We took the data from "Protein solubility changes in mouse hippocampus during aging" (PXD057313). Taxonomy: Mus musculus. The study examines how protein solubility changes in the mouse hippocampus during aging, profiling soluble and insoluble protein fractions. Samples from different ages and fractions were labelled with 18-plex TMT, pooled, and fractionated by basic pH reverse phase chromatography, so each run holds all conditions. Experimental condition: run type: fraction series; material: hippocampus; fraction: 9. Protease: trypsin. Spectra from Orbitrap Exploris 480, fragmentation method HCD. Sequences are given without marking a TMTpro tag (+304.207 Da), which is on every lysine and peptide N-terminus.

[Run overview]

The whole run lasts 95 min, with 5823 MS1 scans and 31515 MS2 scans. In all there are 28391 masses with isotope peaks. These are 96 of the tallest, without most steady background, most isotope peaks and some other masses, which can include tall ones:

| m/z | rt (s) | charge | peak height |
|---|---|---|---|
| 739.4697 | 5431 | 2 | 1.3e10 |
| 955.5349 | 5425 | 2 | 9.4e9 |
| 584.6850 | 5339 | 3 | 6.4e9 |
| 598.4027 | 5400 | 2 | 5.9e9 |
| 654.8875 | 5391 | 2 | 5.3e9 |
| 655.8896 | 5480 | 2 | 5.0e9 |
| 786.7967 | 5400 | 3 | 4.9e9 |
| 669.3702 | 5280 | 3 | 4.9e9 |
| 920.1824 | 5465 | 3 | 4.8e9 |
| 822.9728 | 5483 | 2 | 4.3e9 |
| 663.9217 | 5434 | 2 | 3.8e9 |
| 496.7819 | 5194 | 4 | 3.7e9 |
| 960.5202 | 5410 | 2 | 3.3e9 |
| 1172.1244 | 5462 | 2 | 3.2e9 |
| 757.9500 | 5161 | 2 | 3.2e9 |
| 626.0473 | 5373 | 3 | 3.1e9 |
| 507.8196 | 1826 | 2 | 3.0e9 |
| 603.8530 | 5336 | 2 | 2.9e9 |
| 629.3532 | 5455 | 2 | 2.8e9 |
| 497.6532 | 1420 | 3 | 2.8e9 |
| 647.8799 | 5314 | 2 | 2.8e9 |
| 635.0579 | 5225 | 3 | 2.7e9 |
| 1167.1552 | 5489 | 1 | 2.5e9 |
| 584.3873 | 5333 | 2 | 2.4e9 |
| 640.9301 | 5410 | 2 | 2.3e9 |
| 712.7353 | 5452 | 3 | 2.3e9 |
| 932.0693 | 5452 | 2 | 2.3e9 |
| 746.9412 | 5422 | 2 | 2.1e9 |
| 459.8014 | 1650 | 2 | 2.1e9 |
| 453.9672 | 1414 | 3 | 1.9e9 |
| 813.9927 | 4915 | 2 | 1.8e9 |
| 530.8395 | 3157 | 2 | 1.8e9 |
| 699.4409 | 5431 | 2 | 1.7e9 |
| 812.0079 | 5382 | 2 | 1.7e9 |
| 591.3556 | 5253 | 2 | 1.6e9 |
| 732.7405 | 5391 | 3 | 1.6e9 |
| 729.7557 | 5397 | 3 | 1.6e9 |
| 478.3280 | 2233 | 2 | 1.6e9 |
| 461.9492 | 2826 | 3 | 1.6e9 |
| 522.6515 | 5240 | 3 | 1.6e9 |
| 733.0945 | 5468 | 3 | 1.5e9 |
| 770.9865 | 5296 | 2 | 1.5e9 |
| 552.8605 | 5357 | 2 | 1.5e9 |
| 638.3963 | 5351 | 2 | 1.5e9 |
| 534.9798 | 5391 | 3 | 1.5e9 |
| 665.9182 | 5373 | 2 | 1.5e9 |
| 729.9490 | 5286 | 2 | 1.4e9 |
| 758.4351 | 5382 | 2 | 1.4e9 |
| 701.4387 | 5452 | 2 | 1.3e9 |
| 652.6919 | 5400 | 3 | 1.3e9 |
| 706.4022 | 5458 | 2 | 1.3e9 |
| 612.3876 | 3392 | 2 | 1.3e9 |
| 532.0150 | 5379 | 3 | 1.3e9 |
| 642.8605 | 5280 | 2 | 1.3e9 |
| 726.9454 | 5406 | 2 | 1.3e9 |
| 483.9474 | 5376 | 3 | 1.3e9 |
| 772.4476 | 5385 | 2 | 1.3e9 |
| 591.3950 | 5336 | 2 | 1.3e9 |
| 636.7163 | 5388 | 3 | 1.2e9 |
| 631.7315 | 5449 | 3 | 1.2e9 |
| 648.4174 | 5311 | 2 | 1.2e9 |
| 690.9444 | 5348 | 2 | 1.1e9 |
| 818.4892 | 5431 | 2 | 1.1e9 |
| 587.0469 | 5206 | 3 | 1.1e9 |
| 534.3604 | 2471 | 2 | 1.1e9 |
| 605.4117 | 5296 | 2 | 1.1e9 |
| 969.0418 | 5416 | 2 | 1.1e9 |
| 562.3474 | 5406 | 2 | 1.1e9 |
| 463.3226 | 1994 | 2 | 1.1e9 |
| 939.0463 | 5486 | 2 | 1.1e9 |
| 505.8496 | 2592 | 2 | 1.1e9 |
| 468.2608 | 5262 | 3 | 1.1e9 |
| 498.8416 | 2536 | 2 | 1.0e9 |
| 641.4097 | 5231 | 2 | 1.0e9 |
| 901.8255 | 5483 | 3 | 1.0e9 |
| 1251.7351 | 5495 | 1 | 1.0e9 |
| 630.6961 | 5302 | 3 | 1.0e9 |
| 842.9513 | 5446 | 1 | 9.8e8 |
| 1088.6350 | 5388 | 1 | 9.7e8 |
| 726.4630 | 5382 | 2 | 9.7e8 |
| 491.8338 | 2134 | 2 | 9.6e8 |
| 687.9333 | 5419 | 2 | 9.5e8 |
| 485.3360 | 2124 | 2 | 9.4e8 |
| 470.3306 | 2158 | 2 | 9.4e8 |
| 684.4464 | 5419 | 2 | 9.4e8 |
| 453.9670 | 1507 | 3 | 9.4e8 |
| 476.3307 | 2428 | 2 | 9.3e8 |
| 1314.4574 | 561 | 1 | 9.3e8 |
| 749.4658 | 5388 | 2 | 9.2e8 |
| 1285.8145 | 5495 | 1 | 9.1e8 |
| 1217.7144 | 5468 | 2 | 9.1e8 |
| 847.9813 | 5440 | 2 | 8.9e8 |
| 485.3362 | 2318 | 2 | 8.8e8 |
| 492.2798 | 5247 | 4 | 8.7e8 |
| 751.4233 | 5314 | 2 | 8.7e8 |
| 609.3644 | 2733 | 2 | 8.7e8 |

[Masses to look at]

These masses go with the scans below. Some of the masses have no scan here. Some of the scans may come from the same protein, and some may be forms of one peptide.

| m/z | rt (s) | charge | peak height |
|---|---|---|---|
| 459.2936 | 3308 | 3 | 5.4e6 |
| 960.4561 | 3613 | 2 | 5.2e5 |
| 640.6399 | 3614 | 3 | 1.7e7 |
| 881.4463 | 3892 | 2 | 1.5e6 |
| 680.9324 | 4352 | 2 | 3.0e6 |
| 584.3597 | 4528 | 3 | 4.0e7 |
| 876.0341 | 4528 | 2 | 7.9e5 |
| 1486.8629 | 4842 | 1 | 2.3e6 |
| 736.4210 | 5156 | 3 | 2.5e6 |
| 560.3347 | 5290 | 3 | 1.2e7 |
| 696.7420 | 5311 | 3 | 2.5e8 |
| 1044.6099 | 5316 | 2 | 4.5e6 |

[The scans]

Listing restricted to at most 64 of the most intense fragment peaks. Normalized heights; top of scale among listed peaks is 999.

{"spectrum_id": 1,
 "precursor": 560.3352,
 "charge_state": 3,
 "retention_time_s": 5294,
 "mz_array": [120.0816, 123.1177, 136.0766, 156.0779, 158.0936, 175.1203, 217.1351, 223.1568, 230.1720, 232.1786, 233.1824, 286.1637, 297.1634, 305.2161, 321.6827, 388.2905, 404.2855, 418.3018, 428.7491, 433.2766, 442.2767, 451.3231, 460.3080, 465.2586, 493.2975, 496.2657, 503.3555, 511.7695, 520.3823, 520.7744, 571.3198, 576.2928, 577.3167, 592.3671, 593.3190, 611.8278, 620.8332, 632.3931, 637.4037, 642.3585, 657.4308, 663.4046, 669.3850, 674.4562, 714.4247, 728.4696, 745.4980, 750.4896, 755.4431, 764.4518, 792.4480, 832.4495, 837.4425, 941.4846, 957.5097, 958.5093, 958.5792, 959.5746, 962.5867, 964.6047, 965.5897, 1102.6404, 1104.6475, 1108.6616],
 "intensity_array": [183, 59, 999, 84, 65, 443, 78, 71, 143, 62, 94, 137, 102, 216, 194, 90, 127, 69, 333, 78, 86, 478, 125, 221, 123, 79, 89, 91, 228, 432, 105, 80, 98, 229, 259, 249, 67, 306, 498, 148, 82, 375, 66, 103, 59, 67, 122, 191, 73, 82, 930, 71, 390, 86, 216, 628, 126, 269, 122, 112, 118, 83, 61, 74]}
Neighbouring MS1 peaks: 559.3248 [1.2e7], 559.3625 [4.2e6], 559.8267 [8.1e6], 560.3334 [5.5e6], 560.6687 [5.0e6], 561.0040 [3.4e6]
Explained peaks: 305.2161 = whole tag, 451.3231 = y1, 465.2586 = b6 2+, 493.2975 = b2, 592.3671 = b3, 637.4037 = y2, 663.4046 = b4, 750.4896 = y3, 764.4518 = a5, 792.4480 = b5
First choice: STVAEHLWK
Estimated probability: 0.95

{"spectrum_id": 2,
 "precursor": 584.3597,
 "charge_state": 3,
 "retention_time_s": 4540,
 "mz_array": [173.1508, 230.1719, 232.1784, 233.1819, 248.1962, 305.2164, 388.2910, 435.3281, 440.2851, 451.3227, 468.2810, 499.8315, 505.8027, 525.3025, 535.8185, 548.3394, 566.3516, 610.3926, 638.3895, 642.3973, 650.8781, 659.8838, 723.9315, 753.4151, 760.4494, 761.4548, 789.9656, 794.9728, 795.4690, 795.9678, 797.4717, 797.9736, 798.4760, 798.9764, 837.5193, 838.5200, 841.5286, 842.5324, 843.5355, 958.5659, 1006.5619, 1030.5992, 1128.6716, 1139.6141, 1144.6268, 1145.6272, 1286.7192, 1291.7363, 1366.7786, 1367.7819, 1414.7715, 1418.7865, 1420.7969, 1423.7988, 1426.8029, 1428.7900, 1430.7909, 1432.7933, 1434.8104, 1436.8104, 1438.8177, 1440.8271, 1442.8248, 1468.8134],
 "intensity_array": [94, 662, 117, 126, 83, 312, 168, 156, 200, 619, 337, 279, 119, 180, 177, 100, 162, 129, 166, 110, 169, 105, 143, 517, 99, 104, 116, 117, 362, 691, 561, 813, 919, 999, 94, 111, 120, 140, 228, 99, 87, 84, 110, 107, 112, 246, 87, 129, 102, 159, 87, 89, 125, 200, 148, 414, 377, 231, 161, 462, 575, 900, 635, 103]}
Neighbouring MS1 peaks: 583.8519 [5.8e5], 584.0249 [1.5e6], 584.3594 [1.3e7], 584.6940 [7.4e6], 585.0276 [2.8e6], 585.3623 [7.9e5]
Explained peaks: 305.2164 = whole tag, 440.2851 = a1, 451.3227 = y1, 468.2810 = b1, 499.8315 = y3 2+, 525.3025 = b2, 548.3394 = y2-H2O, 566.3516 = y2, 610.3926 = a3, 638.3895 = b3, 642.3973 = y6 2+, 650.8781 = b6 2+, 753.4151 = b4
First choice: YGIDKDK
Estimated probability: 0.98

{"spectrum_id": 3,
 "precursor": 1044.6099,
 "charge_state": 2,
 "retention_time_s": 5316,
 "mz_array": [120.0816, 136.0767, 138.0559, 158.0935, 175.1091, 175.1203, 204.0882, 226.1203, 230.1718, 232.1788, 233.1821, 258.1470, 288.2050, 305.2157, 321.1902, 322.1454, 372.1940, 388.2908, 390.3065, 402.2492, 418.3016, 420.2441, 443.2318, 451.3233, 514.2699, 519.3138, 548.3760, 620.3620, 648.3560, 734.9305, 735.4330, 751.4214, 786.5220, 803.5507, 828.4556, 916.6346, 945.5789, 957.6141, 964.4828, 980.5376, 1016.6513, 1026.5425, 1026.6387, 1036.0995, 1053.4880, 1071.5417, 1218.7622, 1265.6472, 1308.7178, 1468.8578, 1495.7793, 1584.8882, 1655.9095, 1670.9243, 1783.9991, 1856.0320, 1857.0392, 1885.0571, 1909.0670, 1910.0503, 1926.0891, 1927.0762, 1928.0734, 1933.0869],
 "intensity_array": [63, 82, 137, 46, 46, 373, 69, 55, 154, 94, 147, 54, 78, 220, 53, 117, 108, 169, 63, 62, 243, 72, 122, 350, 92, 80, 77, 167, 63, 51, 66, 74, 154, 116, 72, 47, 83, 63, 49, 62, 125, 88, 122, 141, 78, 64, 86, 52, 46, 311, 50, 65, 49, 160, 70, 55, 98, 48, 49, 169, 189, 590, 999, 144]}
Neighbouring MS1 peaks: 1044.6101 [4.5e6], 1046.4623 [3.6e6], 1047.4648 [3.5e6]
Explained peaks: 136.0767 = imm Y, 305.2157 = whole tag, 390.3065 = a1, 418.3016 = b1, 451.3233 = y1, 620.3620 = b3, 734.9305 = y10 2+, 735.4330 = y10 2+ isotope, 786.5220 = y4-NH3, 803.5507 = y4, 916.6346 = y5, 1036.0995 = precursor-NH3 2+, 1071.5417 = b7, 1218.7622 = y8, 1468.8578 = y10, 1670.9243 = y12
First choice: LSDSYSNTLPVRK
Estimated probability: 0.99

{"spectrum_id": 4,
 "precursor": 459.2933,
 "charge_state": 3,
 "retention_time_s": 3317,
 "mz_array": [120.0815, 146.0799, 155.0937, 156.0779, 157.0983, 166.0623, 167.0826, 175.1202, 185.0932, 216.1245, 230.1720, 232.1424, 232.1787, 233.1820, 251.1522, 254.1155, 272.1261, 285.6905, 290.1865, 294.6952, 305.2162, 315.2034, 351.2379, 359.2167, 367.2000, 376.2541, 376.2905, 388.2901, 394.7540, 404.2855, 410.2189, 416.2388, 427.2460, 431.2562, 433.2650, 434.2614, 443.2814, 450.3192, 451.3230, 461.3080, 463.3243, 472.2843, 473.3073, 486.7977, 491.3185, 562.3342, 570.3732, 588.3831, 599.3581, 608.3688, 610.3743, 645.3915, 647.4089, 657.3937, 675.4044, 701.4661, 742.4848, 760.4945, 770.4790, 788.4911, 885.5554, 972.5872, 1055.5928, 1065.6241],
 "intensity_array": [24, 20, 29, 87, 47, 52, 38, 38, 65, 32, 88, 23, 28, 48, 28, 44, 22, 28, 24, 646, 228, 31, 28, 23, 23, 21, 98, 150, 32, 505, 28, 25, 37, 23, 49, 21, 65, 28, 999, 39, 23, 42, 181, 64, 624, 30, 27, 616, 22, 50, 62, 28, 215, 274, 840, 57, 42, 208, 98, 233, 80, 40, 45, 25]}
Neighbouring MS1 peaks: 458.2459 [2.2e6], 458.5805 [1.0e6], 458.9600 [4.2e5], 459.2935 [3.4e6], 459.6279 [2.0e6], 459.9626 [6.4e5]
Explained peaks: 157.0983 = internal SP-CO, 167.0826 = internal SP-H2O, 185.0932 = internal SP, 251.1522 = internal IH, 254.1155 = internal SPS-H2O, 272.1261 = internal SPS, 294.6952 = y2 2+, 305.2162 = whole tag, 351.2379 = y3 2+, 376.2905 = a1, 394.7540 = y4 2+, 404.2855 = b1, 443.2814 = y5 2+, 451.3230 = y1, 463.3243 = a2, 473.3073 = b2-H2O, 486.7977 = y6 2+, 491.3185 = b2, 570.3732 = y2-H2O, 588.3831 = y2, 647.4089 = a4, 657.3937 = b4-H2O, 675.4044 = b4, 701.4661 = y3, 760.4945 = a5, 770.4790 = b5-H2O, 788.4911 = b5, 885.5554 = y5, 972.5872 = y6
First choice: VSPSIHK
Estimated probability: 0.99

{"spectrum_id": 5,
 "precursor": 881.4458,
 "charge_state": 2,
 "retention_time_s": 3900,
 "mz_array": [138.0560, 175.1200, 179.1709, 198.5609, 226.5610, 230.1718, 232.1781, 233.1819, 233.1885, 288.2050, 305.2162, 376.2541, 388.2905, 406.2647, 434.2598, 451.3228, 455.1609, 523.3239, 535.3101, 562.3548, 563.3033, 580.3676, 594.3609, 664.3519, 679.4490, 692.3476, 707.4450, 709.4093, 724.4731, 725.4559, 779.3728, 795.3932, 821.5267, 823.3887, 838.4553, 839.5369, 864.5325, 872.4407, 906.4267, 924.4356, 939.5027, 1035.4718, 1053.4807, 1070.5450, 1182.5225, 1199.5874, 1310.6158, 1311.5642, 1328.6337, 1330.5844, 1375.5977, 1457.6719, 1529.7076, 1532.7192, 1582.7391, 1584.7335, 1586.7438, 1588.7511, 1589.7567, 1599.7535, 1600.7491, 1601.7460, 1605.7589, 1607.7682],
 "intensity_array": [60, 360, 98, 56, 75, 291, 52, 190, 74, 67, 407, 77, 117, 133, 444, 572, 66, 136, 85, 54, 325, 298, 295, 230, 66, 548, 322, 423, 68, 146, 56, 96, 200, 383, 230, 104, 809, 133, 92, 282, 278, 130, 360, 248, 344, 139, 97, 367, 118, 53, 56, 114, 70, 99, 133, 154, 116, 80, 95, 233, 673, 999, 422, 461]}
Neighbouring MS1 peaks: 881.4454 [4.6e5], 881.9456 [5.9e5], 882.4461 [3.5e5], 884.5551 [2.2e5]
Explained peaks: 305.2162 = whole tag, 406.2647 = a1, 434.2598 = b1, 451.3228 = y1, 535.3101 = a2, 562.3548 = y2-H2O, 563.3033 = b2, 580.3676 = y2, 664.3519 = a3, 692.3476 = b3, 709.4093 = y3, 795.3932 = a4, 823.3887 = b4, 838.4553 = y4, 872.4407 = precursor-H2O 2+, 906.4267 = b5-H2O, 924.4356 = b5, 939.5027 = y5, 1035.4718 = b6-H2O, 1053.4807 = b6, 1070.5450 = y6, 1182.5225 = b7, 1199.5874 = y7, 1310.6158 = y8-H2O, 1311.5642 = b8, 1328.6337 = y8
First choice: EEEMTEEEK
Estimated probability: 0.99

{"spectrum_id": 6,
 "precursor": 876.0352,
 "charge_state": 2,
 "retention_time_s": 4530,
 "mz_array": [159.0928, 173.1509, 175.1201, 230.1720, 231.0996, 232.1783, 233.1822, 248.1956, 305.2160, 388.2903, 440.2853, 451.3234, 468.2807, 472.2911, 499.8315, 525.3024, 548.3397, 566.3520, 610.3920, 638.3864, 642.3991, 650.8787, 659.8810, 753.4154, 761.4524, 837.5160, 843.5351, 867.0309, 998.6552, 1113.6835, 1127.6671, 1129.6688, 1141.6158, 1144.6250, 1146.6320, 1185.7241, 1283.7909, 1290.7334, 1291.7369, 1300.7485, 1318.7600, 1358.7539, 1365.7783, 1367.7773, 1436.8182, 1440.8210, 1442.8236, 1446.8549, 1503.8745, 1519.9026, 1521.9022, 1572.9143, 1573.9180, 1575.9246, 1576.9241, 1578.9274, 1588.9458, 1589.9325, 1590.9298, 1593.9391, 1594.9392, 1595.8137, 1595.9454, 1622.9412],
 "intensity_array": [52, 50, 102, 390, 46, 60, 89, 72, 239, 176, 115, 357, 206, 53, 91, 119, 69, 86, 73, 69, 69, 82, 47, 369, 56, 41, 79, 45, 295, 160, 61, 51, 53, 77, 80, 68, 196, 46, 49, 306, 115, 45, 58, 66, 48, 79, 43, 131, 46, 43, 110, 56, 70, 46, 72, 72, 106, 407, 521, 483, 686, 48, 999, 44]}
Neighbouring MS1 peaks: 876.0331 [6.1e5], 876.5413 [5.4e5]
Same neutral mass as scan 2, at another charge and at about the same time. The peaks in common include scan 2's b1, b2, b3, b4, b6 2+, y1, y2 and y6 2+.
Explained peaks: 305.2160 = whole tag, 440.2853 = a1, 451.3234 = y1, 468.2807 = b1, 525.3024 = b2, 548.3397 = y2-H2O, 566.3520 = y2, 610.3920 = a3, 638.3864 = b3, 642.3991 = y6 2+, 650.8787 = b6 2+, 753.4154 = b4, 867.0309 = precursor-H2O 2+, 998.6552 = y3, 1113.6835 = y4, 1185.7241 = b5, 1283.7909 = y6, 1300.7485 = b6
First choice: YGIDKDK
Estimated probability: 0.99

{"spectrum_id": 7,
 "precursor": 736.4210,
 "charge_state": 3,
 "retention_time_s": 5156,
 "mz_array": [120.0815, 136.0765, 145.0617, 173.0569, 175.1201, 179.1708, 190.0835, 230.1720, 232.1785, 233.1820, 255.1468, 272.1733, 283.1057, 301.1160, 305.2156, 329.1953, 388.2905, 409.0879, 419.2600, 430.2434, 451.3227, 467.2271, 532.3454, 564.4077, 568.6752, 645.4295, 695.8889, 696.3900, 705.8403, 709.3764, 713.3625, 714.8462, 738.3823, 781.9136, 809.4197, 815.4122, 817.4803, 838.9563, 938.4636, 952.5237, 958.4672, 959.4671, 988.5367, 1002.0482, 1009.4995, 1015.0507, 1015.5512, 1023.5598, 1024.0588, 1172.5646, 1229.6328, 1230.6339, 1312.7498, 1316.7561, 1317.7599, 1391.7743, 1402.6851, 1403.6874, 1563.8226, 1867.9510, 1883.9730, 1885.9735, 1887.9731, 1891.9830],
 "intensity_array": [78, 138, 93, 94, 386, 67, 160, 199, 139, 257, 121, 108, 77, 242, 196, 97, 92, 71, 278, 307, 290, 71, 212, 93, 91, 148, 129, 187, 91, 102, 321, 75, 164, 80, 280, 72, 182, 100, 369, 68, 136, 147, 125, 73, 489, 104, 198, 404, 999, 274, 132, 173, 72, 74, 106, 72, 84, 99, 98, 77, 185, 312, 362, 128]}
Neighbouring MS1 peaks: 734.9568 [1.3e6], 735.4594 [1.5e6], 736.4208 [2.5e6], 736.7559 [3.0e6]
Explained peaks: 175.1201 = y1, 255.1468 = y2-NH3, 272.1733 = y2, 305.2156 = whole tag, 329.1953 = y3, 419.2600 = b1, 430.2434 = y4, 532.3454 = b2, 645.4295 = b3, 695.8889 = y11 2+, 696.3900 = y11 2+ isotope, 713.3625 = y7, 781.9136 = y13 2+, 817.4803 = b5, 958.4672 = y10, 959.4671 = y10 isotope
First choice: NLLGDKGSTPGETGPR
Estimated probability: 0.99

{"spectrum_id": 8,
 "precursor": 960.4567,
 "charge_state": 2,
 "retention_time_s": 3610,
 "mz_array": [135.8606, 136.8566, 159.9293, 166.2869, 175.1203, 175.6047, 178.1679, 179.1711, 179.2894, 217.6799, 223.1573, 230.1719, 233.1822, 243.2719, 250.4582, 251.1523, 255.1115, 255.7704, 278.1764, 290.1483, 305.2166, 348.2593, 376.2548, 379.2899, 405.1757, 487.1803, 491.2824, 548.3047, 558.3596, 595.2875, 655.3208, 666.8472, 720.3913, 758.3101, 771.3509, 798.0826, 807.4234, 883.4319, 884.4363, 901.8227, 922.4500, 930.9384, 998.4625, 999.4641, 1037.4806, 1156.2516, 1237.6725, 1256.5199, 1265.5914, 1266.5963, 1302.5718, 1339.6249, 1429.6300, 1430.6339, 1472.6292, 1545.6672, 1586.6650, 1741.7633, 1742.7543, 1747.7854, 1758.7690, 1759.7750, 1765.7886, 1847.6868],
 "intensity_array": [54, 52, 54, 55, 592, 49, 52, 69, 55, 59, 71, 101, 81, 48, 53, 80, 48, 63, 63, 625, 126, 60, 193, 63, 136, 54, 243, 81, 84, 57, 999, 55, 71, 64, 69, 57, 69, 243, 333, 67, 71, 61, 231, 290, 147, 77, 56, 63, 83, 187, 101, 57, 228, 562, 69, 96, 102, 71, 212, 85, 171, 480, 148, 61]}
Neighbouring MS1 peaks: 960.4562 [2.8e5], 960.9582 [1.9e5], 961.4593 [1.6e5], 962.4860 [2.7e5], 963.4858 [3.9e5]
Explained peaks: 175.1203 = y1, 223.1573 = internal LH-CO, 251.1523 = internal LH, 290.1483 = y2, 305.2166 = whole tag, 348.2593 = a1, 376.2548 = b1, 405.1757 = y3, 491.2824 = b2, 548.3047 = b3, 655.3208 = y5, 720.3913 = b5, 807.4234 = b6, 883.4319 = y7, 922.4500 = b7, 998.4625 = y8, 999.4641 = y8 isotope, 1037.4806 = b8, 1265.5914 = b10, 1429.6300 = y13
First choice: ADGATSDDLDLHDDR
Estimated probability: 0.99

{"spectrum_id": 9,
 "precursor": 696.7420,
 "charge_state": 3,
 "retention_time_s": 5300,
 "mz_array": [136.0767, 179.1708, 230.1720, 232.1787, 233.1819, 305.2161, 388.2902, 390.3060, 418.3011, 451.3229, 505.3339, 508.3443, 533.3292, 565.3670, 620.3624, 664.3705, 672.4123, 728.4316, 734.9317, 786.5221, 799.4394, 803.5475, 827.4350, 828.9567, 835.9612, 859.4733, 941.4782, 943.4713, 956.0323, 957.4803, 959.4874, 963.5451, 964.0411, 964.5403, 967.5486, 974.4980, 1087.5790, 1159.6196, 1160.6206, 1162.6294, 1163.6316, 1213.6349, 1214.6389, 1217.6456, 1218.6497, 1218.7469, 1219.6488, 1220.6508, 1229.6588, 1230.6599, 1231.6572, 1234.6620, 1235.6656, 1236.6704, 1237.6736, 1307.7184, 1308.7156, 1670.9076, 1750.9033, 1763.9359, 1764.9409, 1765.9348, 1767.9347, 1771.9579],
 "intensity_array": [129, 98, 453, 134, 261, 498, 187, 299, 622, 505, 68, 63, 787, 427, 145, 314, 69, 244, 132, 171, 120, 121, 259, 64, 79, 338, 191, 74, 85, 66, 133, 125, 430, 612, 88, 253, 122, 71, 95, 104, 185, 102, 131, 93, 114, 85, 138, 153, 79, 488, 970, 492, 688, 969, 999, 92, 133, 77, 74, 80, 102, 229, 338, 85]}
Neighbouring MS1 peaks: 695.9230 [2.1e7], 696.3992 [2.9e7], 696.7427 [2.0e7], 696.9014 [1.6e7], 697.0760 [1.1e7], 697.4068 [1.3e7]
The same neutral mass as scan 3, in a different charge state and at about the same time. Recurring here: that scan's b1, b3, y1, y4, y8, y10 2+ and y12.
Explained peaks: 136.0767 = imm Y, 305.2161 = whole tag, 390.3060 = a1, 418.3011 = b1, 451.3229 = y1, 505.3339 = b2, 620.3624 = b3, 734.9317 = y10 2+, 786.5221 = y4-NH3, 803.5475 = y4, 835.9612 = y12 2+, 1218.7469 = y8, 1670.9076 = y12
First choice: LSDSYSNTLPVRK
Estimated probability: 0.99

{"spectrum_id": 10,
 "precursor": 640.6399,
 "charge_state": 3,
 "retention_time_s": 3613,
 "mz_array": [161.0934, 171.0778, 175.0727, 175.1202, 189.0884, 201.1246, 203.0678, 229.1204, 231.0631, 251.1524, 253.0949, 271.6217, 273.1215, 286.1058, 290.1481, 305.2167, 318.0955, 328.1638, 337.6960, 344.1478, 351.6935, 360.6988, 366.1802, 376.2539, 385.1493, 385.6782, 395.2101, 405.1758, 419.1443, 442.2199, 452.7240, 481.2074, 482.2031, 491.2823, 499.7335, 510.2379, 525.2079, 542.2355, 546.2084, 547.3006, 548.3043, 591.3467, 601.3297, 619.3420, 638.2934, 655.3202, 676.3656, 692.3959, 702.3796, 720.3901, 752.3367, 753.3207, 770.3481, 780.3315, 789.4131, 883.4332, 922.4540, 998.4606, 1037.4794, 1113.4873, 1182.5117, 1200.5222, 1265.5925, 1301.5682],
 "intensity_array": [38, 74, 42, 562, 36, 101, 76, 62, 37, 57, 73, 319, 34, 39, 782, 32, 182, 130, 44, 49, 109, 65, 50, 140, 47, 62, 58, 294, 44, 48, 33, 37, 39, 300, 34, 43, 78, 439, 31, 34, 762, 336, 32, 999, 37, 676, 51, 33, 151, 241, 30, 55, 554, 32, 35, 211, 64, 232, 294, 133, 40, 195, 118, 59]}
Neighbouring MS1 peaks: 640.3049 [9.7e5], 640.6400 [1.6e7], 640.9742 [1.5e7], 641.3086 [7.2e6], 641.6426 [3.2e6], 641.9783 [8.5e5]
The same neutral mass as scan 8, in a different charge state and at about the same time. The peaks in common include that scan's b8, b10, y1, y2, y3, y5, y7 and y8.
Explained peaks: 161.0934 = internal TS-CO, 171.0778 = internal TS-H2O, 175.0727 = internal SD-CO, 175.1202 = y1, 189.0884 = internal TS, 201.1246 = internal DL-CO, 203.0678 = internal SD, 229.1204 = internal DL, 231.0631 = internal DD, 251.1524 = internal LH, 253.0949 = internal HD, 271.6217 = y4 2+, 273.1215 = y2-NH3, 290.1481 = y2, 305.2167 = whole tag, 318.0955 = internal SDD, 328.1638 = y5 2+, 344.1478 = internal DDL, 366.1802 = internal DLH, 376.2539 = b1, 385.6782 = y6 2+, 405.1758 = y3, 419.1443 = internal TSDD, 442.2199 = y7 2+, 481.2074 = internal DLHD, 491.2823 = b2, 499.7335 = y8 2+, 525.2079 = y4-NH3, 542.2355 = y4, 548.3043 = b3, 591.3467 = a4, 601.3297 = b4-H2O, 619.3420 = b4, 638.2934 = y5-NH3, 655.3202 = y5, 692.3959 = a5, 702.3796 = b5-H2O, 720.3901 = b5, 752.3367 = y6-H2O, 753.3207 = y6-NH3, 770.3481 = y6, 789.4131 = b6-H2O, 883.4332 = y7, 922.4540 = b7, 998.4606 = y8, 1037.4794 = b8, 1113.4873 = y9, 1182.5117 = y10-H2O, 1200.5222 = y10, 1265.5925 = b10, 1301.5682 = y11
First choice: ADGATSDDLDLHDDR
Estimated probability: 0.99

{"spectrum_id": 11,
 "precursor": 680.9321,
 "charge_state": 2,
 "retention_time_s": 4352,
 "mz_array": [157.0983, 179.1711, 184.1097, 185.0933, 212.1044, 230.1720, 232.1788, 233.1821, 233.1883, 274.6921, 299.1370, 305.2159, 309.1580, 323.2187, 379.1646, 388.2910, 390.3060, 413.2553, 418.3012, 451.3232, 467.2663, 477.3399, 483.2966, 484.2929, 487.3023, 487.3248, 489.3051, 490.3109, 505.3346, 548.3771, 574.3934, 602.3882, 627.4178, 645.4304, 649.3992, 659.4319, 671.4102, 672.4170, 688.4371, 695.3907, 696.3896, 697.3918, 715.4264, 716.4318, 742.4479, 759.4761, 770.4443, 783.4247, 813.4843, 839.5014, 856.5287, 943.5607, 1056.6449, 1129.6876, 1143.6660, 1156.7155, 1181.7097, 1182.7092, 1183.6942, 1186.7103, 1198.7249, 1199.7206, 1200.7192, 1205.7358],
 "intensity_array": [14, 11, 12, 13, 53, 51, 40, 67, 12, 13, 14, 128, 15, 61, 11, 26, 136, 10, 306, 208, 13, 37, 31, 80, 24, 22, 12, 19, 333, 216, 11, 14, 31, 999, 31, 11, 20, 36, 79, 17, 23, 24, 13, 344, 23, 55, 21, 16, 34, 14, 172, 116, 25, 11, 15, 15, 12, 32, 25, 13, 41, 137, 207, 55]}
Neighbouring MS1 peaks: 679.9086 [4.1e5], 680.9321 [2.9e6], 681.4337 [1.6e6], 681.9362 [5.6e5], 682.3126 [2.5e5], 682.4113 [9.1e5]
Explained peaks: 157.0983 = internal SP-CO, 184.1097 = internal PN-CO, 185.0933 = internal SP, 212.1044 = internal PN, 299.1370 = internal SPN, 305.2159 = whole tag, 309.1580 = internal PNP, 390.3060 = a1, 418.3012 = b1, 451.3232 = y1, 477.3399 = a2, 487.3248 = b2-H2O, 505.3346 = b2, 548.3771 = y2, 574.3934 = a3, 602.3882 = b3, 627.4178 = y3-H2O, 645.4304 = y3, 672.4170 = precursor-NH3 2+, 688.4371 = a4, 716.4318 = b4, 742.4479 = y4-NH3, 759.4761 = y4, 813.4843 = b5, 839.5014 = y5-NH3, 856.5287 = y5, 943.5607 = y6
First choice: LSPNPPK
Estimated probability: 0.98

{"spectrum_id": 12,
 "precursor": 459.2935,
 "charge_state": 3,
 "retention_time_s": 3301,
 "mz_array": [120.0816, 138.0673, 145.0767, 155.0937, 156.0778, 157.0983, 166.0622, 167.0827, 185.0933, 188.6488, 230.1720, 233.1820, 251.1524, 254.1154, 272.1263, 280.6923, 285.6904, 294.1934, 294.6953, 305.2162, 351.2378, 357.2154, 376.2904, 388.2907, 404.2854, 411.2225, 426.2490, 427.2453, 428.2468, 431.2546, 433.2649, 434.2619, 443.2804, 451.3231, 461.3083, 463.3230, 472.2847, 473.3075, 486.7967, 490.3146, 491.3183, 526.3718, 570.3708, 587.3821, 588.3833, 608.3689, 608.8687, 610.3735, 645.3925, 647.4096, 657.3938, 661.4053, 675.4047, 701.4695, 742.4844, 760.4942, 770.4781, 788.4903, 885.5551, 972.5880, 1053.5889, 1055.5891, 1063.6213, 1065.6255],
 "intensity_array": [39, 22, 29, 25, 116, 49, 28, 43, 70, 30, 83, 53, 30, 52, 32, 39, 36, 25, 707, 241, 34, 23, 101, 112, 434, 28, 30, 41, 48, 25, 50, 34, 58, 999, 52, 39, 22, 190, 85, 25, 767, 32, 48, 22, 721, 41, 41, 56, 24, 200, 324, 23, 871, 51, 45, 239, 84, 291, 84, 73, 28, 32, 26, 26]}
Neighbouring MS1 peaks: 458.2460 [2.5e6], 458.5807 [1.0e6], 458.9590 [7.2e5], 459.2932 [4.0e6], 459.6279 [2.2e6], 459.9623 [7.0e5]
The same precursor as scan 4 and at about the same time. Recurring here: that scan's y2, y2 2+, y3, y3 2+, y5, y5 2+, y6 and y6 2+.
Explained peaks: 157.0983 = internal SP-CO, 167.0827 = internal SP-H2O, 185.0933 = internal SP, 251.1524 = internal IH, 254.1154 = internal SPS-H2O, 272.1263 = internal SPS, 294.6953 = y2 2+, 305.2162 = whole tag, 351.2378 = y3 2+, 376.2904 = a1, 404.2854 = b1, 443.2804 = y5 2+, 451.3231 = y1, 463.3230 = a2, 473.3075 = b2-H2O, 486.7967 = y6 2+, 491.3183 = b2, 570.3708 = y2-H2O, 588.3833 = y2, 647.4096 = a4, 657.3938 = b4-H2O, 675.4047 = b4, 701.4695 = y3, 760.4942 = a5, 770.4781 = b5-H2O, 788.4903 = b5, 885.5551 = y5, 972.5880 = y6
First choice: VSPSIHK
Estimated probability: 0.95

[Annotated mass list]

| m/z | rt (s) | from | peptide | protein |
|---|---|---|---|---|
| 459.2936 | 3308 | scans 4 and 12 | VSPSIHK | Hdac4 |
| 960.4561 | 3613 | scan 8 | ADGATSDDLDLHDDR | Tjp1 |
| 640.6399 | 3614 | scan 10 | ADGATSDDLDLHDDR | Tjp1 |
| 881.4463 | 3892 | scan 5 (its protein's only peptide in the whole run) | EEEMTEEEK | Tcerg1 (rests on one peptide) |
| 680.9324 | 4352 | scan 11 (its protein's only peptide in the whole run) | LSPNPPK | Smarca2 (rests on one peptide) |
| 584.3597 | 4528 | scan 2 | YGIDKDK | Cttn |
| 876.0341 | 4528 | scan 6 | YGIDKDK | Cttn |
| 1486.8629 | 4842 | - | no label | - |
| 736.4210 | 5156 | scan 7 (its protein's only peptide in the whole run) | NLLGDKGSTPGETGPR | Lmtk3 (rests on one peptide) |
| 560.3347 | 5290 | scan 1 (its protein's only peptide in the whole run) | STVAEHLWK | Tubgcp4 (rests on one peptide) |
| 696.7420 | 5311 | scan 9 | LSDSYSNTLPVRK | Baiap2 |
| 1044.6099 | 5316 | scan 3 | LSDSYSNTLPVRK | Baiap2 |